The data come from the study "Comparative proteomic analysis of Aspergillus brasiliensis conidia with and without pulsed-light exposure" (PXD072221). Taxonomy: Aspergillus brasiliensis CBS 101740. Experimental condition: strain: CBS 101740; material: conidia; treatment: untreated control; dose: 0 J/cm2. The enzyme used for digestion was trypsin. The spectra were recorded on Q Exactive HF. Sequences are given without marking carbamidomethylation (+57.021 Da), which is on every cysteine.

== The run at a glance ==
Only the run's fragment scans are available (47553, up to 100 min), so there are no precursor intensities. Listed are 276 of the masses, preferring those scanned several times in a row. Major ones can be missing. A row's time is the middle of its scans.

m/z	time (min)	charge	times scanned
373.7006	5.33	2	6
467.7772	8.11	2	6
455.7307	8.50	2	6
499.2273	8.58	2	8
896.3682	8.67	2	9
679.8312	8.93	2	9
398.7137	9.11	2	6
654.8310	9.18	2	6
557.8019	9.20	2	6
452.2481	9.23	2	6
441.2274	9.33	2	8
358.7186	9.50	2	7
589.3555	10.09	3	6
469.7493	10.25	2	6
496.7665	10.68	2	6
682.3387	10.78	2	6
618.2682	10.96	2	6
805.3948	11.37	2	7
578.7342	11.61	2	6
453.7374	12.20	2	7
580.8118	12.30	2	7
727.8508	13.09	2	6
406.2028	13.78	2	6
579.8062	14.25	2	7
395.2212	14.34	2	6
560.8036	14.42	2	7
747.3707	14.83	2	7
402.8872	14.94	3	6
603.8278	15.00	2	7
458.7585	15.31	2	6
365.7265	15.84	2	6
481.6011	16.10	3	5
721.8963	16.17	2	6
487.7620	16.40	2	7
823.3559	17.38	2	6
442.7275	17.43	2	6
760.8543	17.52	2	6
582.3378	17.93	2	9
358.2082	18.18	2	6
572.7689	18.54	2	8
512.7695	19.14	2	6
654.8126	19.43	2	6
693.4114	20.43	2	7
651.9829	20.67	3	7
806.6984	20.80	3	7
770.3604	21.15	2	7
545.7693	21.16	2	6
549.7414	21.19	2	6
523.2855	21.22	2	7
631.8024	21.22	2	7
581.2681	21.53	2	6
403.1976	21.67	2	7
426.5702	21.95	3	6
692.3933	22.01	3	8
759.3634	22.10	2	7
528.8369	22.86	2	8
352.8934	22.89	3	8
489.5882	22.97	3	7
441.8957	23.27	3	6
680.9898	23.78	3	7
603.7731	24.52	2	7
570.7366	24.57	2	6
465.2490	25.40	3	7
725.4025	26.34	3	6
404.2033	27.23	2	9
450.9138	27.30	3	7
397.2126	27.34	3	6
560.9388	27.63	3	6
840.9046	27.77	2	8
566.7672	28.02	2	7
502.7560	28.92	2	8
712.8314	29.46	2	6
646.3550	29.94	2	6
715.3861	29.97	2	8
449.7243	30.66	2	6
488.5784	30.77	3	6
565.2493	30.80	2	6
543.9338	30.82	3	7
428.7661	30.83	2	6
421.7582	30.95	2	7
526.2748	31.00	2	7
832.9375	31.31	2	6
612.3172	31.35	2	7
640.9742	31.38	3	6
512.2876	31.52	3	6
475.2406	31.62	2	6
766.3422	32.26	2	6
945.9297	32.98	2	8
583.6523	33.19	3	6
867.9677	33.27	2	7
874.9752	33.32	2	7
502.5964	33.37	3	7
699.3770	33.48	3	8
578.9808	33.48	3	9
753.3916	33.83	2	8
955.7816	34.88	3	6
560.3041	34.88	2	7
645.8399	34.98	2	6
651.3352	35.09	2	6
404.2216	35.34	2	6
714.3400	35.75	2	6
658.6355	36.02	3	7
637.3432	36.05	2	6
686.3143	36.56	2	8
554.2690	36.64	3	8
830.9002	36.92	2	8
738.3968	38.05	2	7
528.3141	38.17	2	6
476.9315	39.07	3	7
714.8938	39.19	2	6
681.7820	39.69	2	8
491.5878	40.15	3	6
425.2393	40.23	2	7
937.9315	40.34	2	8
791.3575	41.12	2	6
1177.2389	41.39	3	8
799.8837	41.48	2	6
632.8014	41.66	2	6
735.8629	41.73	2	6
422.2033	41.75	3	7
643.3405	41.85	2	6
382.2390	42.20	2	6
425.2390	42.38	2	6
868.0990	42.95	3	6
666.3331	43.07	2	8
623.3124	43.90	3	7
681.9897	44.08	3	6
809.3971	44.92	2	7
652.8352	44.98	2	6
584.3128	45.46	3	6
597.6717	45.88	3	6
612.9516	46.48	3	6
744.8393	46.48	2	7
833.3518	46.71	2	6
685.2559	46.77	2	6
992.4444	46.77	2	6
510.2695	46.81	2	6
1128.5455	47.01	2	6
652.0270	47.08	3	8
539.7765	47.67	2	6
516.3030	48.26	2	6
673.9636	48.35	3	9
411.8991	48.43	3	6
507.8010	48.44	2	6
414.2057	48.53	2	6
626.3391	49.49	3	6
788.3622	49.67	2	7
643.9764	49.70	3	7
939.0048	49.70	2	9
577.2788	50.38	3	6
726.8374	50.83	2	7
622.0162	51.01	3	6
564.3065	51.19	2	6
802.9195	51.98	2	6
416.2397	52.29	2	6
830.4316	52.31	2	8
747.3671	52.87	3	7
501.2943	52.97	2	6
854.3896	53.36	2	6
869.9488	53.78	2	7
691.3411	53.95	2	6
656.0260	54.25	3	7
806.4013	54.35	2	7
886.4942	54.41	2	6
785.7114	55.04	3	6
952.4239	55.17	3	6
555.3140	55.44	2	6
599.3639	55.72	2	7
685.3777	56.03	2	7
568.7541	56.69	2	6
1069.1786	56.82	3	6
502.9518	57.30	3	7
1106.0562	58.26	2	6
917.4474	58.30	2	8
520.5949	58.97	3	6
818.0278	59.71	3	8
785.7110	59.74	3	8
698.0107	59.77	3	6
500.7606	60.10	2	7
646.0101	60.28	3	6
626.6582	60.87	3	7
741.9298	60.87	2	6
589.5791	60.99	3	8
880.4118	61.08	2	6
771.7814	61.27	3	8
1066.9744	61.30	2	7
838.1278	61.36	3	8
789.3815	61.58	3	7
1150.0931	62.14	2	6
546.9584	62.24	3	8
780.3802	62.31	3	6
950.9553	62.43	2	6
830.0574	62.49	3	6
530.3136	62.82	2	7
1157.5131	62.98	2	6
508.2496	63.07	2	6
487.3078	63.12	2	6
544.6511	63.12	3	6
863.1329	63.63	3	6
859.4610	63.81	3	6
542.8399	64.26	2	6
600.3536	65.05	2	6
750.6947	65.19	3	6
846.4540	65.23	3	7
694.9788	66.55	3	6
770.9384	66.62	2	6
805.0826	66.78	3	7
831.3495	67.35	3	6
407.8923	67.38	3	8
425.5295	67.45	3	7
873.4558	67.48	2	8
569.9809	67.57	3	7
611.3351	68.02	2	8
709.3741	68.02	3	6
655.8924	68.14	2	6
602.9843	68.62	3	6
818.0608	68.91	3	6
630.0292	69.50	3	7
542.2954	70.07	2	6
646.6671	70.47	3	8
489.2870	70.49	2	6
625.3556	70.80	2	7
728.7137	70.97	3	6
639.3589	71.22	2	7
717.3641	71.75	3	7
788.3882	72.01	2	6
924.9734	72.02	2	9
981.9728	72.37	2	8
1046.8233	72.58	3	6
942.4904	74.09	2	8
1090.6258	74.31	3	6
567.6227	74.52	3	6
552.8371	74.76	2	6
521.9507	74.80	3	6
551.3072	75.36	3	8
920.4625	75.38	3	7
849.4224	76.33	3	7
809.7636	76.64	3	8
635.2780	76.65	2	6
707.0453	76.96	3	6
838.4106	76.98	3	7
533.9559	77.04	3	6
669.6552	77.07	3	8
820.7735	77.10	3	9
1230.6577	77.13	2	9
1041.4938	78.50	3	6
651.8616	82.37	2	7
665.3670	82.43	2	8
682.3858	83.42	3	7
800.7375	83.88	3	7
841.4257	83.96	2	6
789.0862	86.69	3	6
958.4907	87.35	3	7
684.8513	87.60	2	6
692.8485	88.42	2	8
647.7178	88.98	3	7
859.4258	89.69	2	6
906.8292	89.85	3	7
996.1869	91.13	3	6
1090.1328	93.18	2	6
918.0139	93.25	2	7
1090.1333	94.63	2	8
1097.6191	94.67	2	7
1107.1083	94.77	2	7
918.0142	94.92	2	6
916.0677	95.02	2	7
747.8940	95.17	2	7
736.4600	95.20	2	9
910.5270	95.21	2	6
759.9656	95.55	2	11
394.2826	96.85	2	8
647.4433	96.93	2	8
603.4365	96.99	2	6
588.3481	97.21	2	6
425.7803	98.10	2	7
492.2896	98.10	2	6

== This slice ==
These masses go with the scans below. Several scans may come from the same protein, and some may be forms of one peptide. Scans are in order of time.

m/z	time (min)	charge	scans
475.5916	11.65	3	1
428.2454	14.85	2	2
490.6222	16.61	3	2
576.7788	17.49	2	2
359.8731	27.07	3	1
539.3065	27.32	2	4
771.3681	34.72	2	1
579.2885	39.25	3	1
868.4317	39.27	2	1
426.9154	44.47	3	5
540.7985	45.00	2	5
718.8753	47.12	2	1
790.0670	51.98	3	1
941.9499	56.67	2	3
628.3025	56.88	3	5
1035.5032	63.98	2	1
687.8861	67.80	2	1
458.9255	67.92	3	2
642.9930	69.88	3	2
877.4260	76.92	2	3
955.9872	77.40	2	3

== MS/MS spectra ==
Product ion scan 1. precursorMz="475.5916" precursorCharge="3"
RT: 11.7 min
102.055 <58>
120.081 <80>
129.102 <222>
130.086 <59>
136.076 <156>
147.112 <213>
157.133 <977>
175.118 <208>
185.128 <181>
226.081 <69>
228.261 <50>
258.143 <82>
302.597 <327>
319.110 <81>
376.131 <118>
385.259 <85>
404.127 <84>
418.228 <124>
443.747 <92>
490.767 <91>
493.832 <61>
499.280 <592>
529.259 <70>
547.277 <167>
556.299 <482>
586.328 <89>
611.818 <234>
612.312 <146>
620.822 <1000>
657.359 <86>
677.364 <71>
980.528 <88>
Proposed peptide: AIENPSRAPVQSR
Confidence: near certain, 99%
Close rivals: nothing close
Annotation: y1 (175.118), y5 (586.328), y9++ (499.280), y10++ (556.299), y11++ (620.822), y12++ (677.364), b2 (185.128), y9-NH3 (980.528), y9-NH3++ (490.767), y11-H2O++ (611.818), y11-NH3++ (612.312), a2 (157.133), immonium E (102.055)

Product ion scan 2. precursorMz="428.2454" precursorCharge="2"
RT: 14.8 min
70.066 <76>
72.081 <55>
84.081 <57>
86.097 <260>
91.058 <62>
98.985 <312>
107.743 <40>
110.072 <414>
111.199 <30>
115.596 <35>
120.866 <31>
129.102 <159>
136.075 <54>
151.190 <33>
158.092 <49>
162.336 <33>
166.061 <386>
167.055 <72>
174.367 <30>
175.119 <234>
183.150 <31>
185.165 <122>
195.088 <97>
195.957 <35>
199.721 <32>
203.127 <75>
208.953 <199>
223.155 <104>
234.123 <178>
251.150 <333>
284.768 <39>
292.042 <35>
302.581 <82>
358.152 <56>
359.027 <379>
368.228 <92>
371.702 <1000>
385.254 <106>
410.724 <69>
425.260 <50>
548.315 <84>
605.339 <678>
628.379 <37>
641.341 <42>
Proposed peptide: IHGYPLR
Confidence: very likely, 90%
Close rivals: nothing close
Annotation: y1 (175.119), y3 (385.254), y4 (548.315), y5 (605.339), y6++ (371.702), b2 (251.150), y1-NH3 (158.092), y3-NH3 (368.228), a2 (223.155), int(HG) (195.088), int(HGY) (358.152), immonium P (70.066), immonium L/I (86.097), immonium H (110.072), immonium Y (136.075)

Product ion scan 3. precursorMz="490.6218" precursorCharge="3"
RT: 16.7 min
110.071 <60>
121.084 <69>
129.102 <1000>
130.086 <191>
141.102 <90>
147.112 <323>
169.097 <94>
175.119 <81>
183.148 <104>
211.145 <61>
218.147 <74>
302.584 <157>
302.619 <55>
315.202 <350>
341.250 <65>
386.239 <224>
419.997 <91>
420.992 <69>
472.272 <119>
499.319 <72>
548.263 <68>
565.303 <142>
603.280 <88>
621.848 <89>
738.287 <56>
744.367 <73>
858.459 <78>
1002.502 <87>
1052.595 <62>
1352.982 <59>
Proposed peptide: KVIKDCGGLIAPAK
Confidence: near certain, 99%
Close rivals: nothing close
Annotation: y1 (147.112), y2 (218.147), y3 (315.202), y4 (386.239), y5 (499.319), y11++ (565.303), y12++ (621.848), b3 (341.250), b8 (858.459), y1-H2O (129.102), y1-NH3 (130.086), b2-NH3 (211.145), int(AP-CO) (141.102), int(AP) (169.097)

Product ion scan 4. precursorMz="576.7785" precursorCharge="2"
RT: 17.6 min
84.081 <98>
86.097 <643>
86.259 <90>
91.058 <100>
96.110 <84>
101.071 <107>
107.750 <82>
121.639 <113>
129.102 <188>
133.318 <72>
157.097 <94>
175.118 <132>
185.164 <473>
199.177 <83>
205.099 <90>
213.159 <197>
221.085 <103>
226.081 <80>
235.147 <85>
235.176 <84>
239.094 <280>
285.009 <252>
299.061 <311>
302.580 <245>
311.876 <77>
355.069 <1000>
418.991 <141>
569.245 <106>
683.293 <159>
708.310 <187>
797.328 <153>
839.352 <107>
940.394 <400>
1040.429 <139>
Proposed peptide: LVTMQCSGTR
Confidence: very likely, 90%
Close rivals: nothing close
Annotation: y1 (175.118), y6 (708.310), y7 (839.352), y8 (940.394), b2 (213.159), a2 (185.164), immonium L/I (86.097), immonium Q (101.071)

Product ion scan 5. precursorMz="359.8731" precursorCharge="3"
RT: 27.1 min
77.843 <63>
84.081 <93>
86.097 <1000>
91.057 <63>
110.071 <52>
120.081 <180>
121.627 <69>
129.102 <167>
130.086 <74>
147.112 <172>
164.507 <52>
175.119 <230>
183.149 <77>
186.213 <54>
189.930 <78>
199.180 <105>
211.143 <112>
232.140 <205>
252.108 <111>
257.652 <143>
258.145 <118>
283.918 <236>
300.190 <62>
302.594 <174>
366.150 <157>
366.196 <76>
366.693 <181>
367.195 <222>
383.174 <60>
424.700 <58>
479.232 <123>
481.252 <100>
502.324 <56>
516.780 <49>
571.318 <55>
Proposed peptide: NHGGIPLIEK
Confidence: near certain, 99%
Close rivals: nothing close
Annotation: y1 (147.112), y4 (502.324), y5++ (300.190), b2 (252.108), b4 (366.150), b5 (479.232), y1-H2O (129.102), y1-NH3 (130.086), y2-H2O (258.145), immonium K-NH3 (84.081), immonium L/I (86.097), immonium H (110.071)

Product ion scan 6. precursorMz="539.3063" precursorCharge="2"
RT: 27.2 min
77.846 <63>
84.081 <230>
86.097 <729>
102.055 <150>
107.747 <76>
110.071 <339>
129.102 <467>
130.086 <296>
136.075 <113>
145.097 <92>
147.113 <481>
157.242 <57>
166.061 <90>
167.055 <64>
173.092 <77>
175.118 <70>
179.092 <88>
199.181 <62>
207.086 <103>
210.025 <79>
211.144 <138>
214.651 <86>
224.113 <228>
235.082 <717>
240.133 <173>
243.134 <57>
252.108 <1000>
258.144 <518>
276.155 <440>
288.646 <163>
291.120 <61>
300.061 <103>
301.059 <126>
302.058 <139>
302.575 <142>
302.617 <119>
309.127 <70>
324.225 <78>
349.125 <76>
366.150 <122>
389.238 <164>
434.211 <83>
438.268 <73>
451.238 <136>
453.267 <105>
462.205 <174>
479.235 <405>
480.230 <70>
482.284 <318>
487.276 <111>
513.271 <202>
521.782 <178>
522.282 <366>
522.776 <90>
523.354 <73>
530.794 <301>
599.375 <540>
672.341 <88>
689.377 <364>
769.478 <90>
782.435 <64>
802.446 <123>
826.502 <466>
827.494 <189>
The same neutral mass as scan 5, at another charge and at about the same time. Shared peaks include scan 5's b2, b4, b5 and y1.
Proposed peptide: NHGGIPLIEK
Confidence: near certain, 99%
Close rivals: nothing close
Annotation: y1 (147.113), y2 (276.155), y3 (389.238), y5 (599.375), y7 (769.478), y8 (826.502), y9++ (482.284), b2 (252.108), b3 (309.127), b4 (366.150), b5 (479.235), b6++ (288.646), b7 (689.377), b8 (802.446), y1-H2O (129.102), y1-NH3 (130.086), y2-H2O (258.144), b2-NH3 (235.082), b3-H2O (291.120), b4-NH3 (349.125), b5-NH3 (462.205), b7-NH3 (672.341), a2 (224.113), a5 (451.238), parent-NH3++ (530.794), int(IP) (211.144), int(IE) (243.134), int(IPL) (324.225), int(PLIE) (453.267), immonium K-NH3 (84.081), immonium L/I (86.097), immonium E (102.055), immonium H (110.071)

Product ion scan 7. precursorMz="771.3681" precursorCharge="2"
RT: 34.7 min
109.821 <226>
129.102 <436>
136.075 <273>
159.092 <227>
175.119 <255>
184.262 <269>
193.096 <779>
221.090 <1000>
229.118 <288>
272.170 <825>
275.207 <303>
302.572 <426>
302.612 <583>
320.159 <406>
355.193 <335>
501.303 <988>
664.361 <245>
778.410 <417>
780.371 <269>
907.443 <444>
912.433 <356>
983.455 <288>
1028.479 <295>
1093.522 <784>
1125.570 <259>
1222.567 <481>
Proposed peptide: GYVEWENYPEKK
Confidence: near certain, 99%
Close rivals: nothing close
Annotation: y2 (275.207), y4 (501.303), y5 (664.361), y6 (778.410), y7 (907.443), y8 (1093.522), y9 (1222.567), b2 (221.090), b3 (320.159), y1-H2O (129.102), a2 (193.096), int(VE) (229.118), int(PEK) (355.193), immonium Y (136.075), immonium W (159.092)

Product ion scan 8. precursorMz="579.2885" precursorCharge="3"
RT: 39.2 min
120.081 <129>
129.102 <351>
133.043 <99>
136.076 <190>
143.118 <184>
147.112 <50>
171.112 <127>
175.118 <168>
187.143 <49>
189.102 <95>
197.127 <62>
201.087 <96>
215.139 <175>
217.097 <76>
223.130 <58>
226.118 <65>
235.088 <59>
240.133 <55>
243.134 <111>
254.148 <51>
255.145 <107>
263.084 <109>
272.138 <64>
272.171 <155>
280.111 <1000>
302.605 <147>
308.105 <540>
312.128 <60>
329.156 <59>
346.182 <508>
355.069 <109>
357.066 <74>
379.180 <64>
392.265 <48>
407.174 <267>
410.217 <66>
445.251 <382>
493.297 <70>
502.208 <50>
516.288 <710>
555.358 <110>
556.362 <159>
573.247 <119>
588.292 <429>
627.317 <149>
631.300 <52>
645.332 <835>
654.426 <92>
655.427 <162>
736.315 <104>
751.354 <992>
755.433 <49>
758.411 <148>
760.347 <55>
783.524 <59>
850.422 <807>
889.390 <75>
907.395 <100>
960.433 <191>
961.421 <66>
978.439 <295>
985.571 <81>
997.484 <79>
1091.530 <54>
Proposed peptide: ELYKDEEAIEAVGNR
Confidence: near certain, 99%
Close rivals: nothing close
Annotation: y1 (175.118), y3 (346.182), y4 (445.251), y4++ (223.130), y5 (516.288), y6 (645.332), y7 (758.411), b2 (243.134), b7 (907.395), b8 (978.439), b9 (1091.530), y2-NH3 (272.138), y3-NH3 (329.156), y6-H2O (627.317), b6-H2O (760.347), b7-H2O (889.390), b8-H2O (960.433), b8-NH3 (961.421), a2 (215.139), immonium Y (136.076)

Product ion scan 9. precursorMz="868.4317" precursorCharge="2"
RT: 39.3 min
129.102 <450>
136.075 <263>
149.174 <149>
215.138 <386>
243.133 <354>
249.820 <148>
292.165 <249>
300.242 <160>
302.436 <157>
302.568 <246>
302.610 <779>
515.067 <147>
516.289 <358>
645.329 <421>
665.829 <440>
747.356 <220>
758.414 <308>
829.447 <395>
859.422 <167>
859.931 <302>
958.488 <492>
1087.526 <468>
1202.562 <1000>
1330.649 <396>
Same neutral mass as scan 8, at another charge and at about the same time. Recurring here: that scan's b2, y5, y6 and y7.
Proposed peptide: ELYKDEEAIEAVGNR
Confidence: near certain, 99%
Close rivals: nothing close
Annotation: y5 (516.289), y6 (645.329), y7 (758.414), y8 (829.447), y9 (958.488), y10 (1087.526), y11 (1202.562), y12 (1330.649), y12++ (665.829), y13++ (747.356), b2 (243.133), a2 (215.138), parent-H2O++ (859.422), int(YK) (292.165), immonium Y (136.075), parent-H2O++ iso1 (859.931)

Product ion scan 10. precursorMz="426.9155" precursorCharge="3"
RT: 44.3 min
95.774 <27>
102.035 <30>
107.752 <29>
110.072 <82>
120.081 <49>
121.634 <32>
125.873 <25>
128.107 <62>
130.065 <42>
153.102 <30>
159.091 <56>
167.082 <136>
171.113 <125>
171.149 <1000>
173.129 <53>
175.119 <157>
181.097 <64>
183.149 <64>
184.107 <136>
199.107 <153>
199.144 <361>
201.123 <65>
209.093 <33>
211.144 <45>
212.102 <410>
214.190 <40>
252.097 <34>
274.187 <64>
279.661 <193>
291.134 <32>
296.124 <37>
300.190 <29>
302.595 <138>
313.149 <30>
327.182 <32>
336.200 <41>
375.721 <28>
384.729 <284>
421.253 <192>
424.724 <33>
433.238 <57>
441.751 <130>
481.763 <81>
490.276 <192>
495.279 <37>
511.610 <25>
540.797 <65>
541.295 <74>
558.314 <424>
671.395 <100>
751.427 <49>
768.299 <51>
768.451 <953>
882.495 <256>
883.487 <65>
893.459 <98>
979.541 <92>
Proposed peptide: VVTPNPLHFVR
Confidence: near certain, 99%
Close rivals: nothing close
Annotation: y1 (175.119), y2 (274.187), y3 (421.253), y4 (558.314), y4++ (279.661), y5 (671.395), y5++ (336.200), y6 (768.451), y6++ (384.729), y7 (882.495), y7++ (441.751), y8 (979.541), y8++ (490.276), y9++ (540.797), b2 (199.144), b3 (300.190), y4-NH3 (541.295), y6-NH3 (751.427), y7-NH3++ (433.238), y8-NH3++ (481.763), a2 (171.149), int(TP-CO) (171.113), int(VT-CO) (173.129), int(TP-H2O) (181.097), int(PL-CO) (183.149), int(PN-CO) (184.107), int(TP) (199.107), int(VT) (201.123), int(PL) (211.144), int(PN) (212.102), int(TPN) (313.149), immonium H (110.072), immonium F (120.081)

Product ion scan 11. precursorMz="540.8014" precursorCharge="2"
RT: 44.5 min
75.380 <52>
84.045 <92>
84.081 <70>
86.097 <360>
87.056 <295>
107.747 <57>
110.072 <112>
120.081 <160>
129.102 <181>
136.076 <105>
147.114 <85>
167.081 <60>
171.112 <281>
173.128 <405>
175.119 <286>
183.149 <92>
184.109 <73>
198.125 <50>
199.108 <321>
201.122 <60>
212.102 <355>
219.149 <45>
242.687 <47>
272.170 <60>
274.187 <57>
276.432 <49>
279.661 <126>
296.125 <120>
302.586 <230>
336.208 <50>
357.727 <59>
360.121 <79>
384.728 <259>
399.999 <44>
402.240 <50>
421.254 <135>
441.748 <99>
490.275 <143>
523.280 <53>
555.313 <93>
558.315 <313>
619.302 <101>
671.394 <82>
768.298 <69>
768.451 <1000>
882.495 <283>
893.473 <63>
Against scan 10, this peptide measures about 198.14 Da lighter. Shared peaks include scan 10's y4++, y5, y5++, y6, y6++, y7, y7++ and y8++.
Proposed peptide: TPNPLHFVR
Confidence: near certain, 99%
Close rivals: nothing close
Annotation: y1 (175.119), y2 (274.187), y3 (421.254), y4 (558.315), y4++ (279.661), y5 (671.394), y5++ (336.208), y6 (768.451), y6++ (384.728), y7 (882.495), y7++ (441.748), y8++ (490.275), b2 (199.108), b5 (523.280), b3-NH3 (296.125), a2 (171.112), int(PN-CO) (184.109), int(PN) (212.102), immonium L/I (86.097), immonium N (87.056), immonium H (110.072), immonium F (120.081)

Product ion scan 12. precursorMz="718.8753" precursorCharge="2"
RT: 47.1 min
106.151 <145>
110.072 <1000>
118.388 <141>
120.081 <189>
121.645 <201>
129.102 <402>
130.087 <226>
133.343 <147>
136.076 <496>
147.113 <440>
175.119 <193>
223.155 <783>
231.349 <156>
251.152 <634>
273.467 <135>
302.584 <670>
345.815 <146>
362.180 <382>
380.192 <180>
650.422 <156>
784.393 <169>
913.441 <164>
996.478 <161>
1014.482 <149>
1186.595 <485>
Proposed peptide: HLELYGAETYIK
Confidence: near certain, 99%
Close rivals: nothing close
Annotation: y1 (147.113), y10 (1186.595), b2 (251.152), b3 (380.192), b7 (784.393), b8 (913.441), b9 (1014.482), y1-H2O (129.102), y1-NH3 (130.087), b3-H2O (362.180), b9-H2O (996.478), a2 (223.155), immonium H (110.072), immonium Y (136.076)

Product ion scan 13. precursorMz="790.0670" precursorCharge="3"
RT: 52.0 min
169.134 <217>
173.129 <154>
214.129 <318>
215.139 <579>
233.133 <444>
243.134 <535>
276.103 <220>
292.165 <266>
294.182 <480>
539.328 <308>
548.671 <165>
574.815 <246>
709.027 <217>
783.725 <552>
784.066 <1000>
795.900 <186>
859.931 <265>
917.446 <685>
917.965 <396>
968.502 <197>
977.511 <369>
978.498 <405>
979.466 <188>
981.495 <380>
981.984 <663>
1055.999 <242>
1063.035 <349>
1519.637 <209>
Proposed peptide: ELYKDEEAIEAVGNRNELFK as its M+1 isotope
Confidence: very likely, 90%
Close rivals: nothing close
Annotation: y2 (294.182), y8 (977.511), y15++ (859.931), y16++ (917.446), y17++ (981.495), y18++ (1063.035), b2 (243.134), a2 (215.139), parent-H2O+++ (783.725), parent-NH3+++ (784.066), int(YK) (292.165)

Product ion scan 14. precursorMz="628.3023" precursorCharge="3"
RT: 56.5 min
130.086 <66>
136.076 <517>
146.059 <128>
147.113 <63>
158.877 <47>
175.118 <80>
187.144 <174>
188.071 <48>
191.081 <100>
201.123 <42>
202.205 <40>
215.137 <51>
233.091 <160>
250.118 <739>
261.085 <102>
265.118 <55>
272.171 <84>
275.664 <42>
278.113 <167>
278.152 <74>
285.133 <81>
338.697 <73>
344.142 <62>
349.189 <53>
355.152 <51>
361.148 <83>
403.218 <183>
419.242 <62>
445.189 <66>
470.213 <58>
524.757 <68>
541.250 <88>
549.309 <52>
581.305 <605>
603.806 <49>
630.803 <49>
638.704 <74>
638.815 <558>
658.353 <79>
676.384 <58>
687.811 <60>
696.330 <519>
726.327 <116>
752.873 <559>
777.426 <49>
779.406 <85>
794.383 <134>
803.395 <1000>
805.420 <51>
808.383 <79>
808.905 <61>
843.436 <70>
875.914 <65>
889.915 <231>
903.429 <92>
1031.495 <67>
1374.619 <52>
Proposed peptide: NYTLDDLQDETRFPR
Confidence: near certain, 99%
Close rivals: nothing close
Annotation: y1 (175.118), y2 (272.171), y3 (419.242), y5 (676.384), y5++ (338.697), y6++ (403.218), y8++ (524.757), y9++ (581.305), y10++ (638.815), y11++ (696.330), y12++ (752.873), y13++ (803.395), b2 (278.113), y7-NH3 (903.429), y8-NH3 (1031.495), y11-NH3 (1374.619), y11-NH3++ (687.811), y13-H2O++ (794.383), y14-H2O++ (875.914), b2-NH3 (261.085), b3-H2O (361.148), a2 (250.118), int(TL-CO) (187.144), int(TL) (215.137), int(YT) (265.118), int(LDD) (344.142), int(TLDD) (445.189), immonium Y (136.076)

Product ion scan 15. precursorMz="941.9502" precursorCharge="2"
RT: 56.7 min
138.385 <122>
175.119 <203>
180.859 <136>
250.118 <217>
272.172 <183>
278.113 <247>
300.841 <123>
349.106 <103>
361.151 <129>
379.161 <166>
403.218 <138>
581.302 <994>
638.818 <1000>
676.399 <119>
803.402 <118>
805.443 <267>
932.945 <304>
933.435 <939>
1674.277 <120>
The same neutral mass as scan 14, in a different charge state and at about the same time. Shared peaks include that scan's b2, y1, y2, y5, y9++, y10++ and y13++.
Proposed peptide: NYTLDDLQDETRFPR
Confidence: near certain, 99%
Close rivals: nothing close
Annotation: y1 (175.119), y2 (272.172), y5 (676.399), y6 (805.443), y9++ (581.302), y10++ (638.818), y13++ (803.402), b2 (278.113), b3 (379.161), b3-H2O (361.151), a2 (250.118), parent-H2O++ (932.945), parent-NH3++ (933.435)

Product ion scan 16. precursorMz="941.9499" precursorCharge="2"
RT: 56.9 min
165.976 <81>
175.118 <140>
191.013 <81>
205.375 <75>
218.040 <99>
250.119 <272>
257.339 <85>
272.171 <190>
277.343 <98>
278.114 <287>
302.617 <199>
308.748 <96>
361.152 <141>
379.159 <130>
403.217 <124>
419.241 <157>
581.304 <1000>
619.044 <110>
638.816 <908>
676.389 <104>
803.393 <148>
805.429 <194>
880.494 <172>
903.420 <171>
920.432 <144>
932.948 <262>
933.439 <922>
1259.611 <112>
Same neutral mass as scan 14, in a different charge state and at about the same time. The peaks in common include scan 14's b2, y1, y2, y3, y5, y9++, y10++ and y13++.
Proposed peptide: NYTLDDLQDETRFPR
Confidence: near certain, 99%
Close rivals: nothing close
Annotation: y1 (175.118), y2 (272.171), y3 (419.241), y5 (676.389), y6 (805.429), y9++ (581.304), y10++ (638.816), y13++ (803.393), b2 (278.114), b3 (379.159), y7-NH3 (903.420), y10-NH3 (1259.611), b3-H2O (361.152), a2 (250.119), parent-H2O++ (932.948), parent-NH3++ (933.439)

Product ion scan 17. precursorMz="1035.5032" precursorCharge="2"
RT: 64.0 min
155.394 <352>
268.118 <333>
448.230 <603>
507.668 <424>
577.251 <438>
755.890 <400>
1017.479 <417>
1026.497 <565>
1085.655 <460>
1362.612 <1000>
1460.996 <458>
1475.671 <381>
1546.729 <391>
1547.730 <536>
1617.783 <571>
Proposed peptide: QWHAALGGELASVADDSWR as its M+1 isotope
Confidence: toss-up, 60%
Close rivals: nothing close
Annotation: y3 (448.230), y13 (1362.612), y15 (1546.729), y16 (1617.783), b5-NH3 (577.251), parent-NH3++ (1026.497), y15 iso1 (1547.730)

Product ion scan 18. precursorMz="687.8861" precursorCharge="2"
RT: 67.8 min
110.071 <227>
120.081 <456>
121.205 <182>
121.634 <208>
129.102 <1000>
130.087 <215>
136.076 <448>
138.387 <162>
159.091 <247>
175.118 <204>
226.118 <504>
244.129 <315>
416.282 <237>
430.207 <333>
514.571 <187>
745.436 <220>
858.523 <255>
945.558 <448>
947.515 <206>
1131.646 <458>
Proposed peptide: DKWSLTLDGLVK
Confidence: very likely, 90%
Close rivals: nothing close
Annotation: y4 (416.282), y7 (745.436), y8 (858.523), y9 (945.558), y10 (1131.646), b2 (244.129), b3 (430.207), y1-H2O (129.102), y1-NH3 (130.087), b2-H2O (226.118), immonium W (159.091)

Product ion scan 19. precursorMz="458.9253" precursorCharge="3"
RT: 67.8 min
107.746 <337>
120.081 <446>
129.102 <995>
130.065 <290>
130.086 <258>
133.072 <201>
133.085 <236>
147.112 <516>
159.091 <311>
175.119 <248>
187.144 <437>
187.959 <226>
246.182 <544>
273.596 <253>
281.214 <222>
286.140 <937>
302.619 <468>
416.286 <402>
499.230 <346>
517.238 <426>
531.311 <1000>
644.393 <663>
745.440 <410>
Proposed peptide: DKWSLTLDGLVK
Confidence: near certain, 99%
Close rivals: nothing close
Annotation: y1 (147.112), y2 (246.182), y4 (416.286), y5 (531.311), y6 (644.393), y7 (745.440), b4 (517.238), y1-H2O (129.102), y1-NH3 (130.086), b4-H2O (499.230), int(LDG) (286.140), immonium W (159.091)

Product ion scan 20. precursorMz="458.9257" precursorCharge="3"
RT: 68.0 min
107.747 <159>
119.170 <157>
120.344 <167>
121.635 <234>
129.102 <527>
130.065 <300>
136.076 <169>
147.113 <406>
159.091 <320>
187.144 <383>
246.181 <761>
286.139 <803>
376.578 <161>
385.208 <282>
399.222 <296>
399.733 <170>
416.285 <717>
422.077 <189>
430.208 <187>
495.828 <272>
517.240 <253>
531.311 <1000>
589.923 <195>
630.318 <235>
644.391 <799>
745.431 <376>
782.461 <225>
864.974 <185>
The same precursor as scan 19 and at about the same time. Shared peaks include scan 19's b4, y1, y2, y4, y5, y6 and y7.
Proposed peptide: DKWSLTLDGLVK
Confidence: near certain, 99%
Close rivals: nothing close
Annotation: y1 (147.113), y2 (246.181), y4 (416.285), y5 (531.311), y6 (644.391), y7 (745.431), b3 (430.208), b4 (517.240), b5 (630.318), y1-H2O (129.102), int(LDG) (286.139), int(DGLV) (385.208), int(LDGL) (399.222), immonium W (159.091)

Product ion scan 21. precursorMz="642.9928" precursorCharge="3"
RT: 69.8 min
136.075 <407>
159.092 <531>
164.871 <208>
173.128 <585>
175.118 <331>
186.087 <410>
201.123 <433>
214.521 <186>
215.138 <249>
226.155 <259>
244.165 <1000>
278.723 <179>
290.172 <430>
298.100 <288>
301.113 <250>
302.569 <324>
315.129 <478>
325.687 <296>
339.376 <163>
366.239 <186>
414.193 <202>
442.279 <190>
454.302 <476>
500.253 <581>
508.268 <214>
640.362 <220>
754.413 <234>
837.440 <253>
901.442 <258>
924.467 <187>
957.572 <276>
Proposed peptide: ANEVILAWEM(ox)NGEPLPK
Confidence: near certain, 99%
Close rivals: nothing close
Annotation: y2 (244.165), y4 (454.302), y7 (754.413), y8 (901.442), b2 (186.087), b3 (315.129), b4 (414.193), b6 (640.362), y2-H2O (226.155), y8-CH4SO (837.440), b3-NH3 (298.100), int(NGE) (301.113), immonium W (159.092)

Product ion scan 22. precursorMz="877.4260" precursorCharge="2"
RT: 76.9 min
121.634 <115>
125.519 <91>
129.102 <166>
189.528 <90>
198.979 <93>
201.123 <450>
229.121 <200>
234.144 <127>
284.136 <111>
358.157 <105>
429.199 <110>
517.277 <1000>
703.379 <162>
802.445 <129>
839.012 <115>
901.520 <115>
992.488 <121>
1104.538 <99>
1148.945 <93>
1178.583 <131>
Proposed peptide: DLEAM(ox)NYVVSVPWSK
Confidence: near certain, 99%
Close rivals: nothing close
Annotation: y2 (234.144), y4 (517.277), y6 (703.379), y7 (802.445), y8 (901.520), b2 (229.121), b3 (358.157), b4 (429.199), y1-H2O (129.102), a2 (201.123)

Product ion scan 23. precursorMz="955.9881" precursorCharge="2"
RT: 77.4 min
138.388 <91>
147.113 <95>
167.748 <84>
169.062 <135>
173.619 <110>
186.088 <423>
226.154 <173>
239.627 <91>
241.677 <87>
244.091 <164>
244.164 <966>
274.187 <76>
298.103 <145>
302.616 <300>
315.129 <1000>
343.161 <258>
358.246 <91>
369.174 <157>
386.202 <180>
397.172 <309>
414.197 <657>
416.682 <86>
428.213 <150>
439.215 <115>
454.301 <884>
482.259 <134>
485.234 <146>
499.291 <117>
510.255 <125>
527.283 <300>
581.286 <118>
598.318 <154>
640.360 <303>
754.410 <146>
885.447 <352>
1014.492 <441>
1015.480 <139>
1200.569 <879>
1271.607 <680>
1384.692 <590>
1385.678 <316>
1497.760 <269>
Against scan 21, this peptide measures about 15.99 Da lighter. The peaks in common include that scan's b2, b3, b4, b6, y2, y4 and y7. Moved by the same mass: that scan's y8 to 885.447.
Proposed peptide: ANEVILAWEMNGEPLPK
Confidence: near certain, 99%
Close rivals: nothing close
Annotation: y1 (147.113), y2 (244.164), y4 (454.301), y7 (754.410), y8 (885.447), y9 (1014.492), y10 (1200.569), y12 (1384.692), y13 (1497.760), b2 (186.088), b3 (315.129), b4 (414.197), b5 (527.283), b6 (640.360), b11 (1271.607), y2-H2O (226.154), b2-NH3 (169.062), b3-NH3 (298.103), b4-NH3 (397.172), b5-NH3 (510.255), a4 (386.202), int(NE) (244.091), int(NEV) (343.161)

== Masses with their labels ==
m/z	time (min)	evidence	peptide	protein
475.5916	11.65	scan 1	AIENPSRAPVQSR	Oxidoreductase molybdopterin-binding domain-containing protein (A0A1L9UNY7)
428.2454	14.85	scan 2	IHGYPLR	Oxidoreductase molybdopterin-binding domain-containing protein (A0A1L9UNY7)
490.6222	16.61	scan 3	KVIKDCGGLIAPAK	Oxidoreductase molybdopterin-binding domain-containing protein (A0A1L9UNY7)
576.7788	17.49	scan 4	LVTMQCSGTR	Oxidoreductase molybdopterin-binding domain-containing protein (A0A1L9UNY7)
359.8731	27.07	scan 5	NHGGIPLIEK	Oxidoreductase molybdopterin-binding domain-containing protein (A0A1L9UNY7)
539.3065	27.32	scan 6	NHGGIPLIEK	Oxidoreductase molybdopterin-binding domain-containing protein (A0A1L9UNY7)
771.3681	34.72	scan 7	GYVEWENYPEKK	Oxidoreductase molybdopterin-binding domain-containing protein (A0A1L9UNY7)
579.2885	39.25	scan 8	ELYKDEEAIEAVGNR	Oxidoreductase molybdopterin-binding domain-containing protein (A0A1L9UNY7)
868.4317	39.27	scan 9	ELYKDEEAIEAVGNR	Oxidoreductase molybdopterin-binding domain-containing protein (A0A1L9UNY7)
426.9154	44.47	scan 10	VVTPNPLHFVR	Oxidoreductase molybdopterin-binding domain-containing protein (A0A1L9UNY7)
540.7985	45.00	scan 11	TPNPLHFVR	Oxidoreductase molybdopterin-binding domain-containing protein (A0A1L9UNY7)
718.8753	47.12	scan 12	HLELYGAETYIK	Oxidoreductase molybdopterin-binding domain-containing protein (A0A1L9UNY7)
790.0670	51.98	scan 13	ELYKDEEAIEAVGNRNELFK as its M+1 isotope	Oxidoreductase molybdopterin-binding domain-containing protein (A0A1L9UNY7)
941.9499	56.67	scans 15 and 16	NYTLDDLQDETRFPR	Oxidoreductase molybdopterin-binding domain-containing protein (A0A1L9UNY7)
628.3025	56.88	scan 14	NYTLDDLQDETRFPR	Oxidoreductase molybdopterin-binding domain-containing protein (A0A1L9UNY7)
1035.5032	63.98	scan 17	QWHAALGGELASVADDSWR as its M+1 isotope (uncertain)	Oxidoreductase molybdopterin-binding domain-containing protein (A0A1L9UNY7), if the peptide is right
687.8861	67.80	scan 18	DKWSLTLDGLVK	Oxidoreductase molybdopterin-binding domain-containing protein (A0A1L9UNY7)
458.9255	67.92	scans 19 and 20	DKWSLTLDGLVK	Oxidoreductase molybdopterin-binding domain-containing protein (A0A1L9UNY7)
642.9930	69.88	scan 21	ANEVILAWEM(ox)NGEPLPK	Oxidoreductase molybdopterin-binding domain-containing protein (A0A1L9UNY7)
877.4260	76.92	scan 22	DLEAM(ox)NYVVSVPWSK	Oxidoreductase molybdopterin-binding domain-containing protein (A0A1L9UNY7)
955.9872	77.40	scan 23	ANEVILAWEMNGEPLPK	Oxidoreductase molybdopterin-binding domain-containing protein (A0A1L9UNY7)

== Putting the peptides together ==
- Scans 1, 2, 3, 4, 5, 6, 7, 8, 9, 10, 11, 12, 13, 14, 15, 16, 18, 19, 20, 21, 22 and 23: 15 peptides of Oxidoreductase molybdopterin-binding domain-containing protein (ASPBRDRAFT_173972, A0A1L9UNY7). These scans cover residues 55-74, 82-93, 179-211, 215-229, 233-242, 279-319, 322-345 and 365-377 of its 573 residues. Scan 17 may belong here too.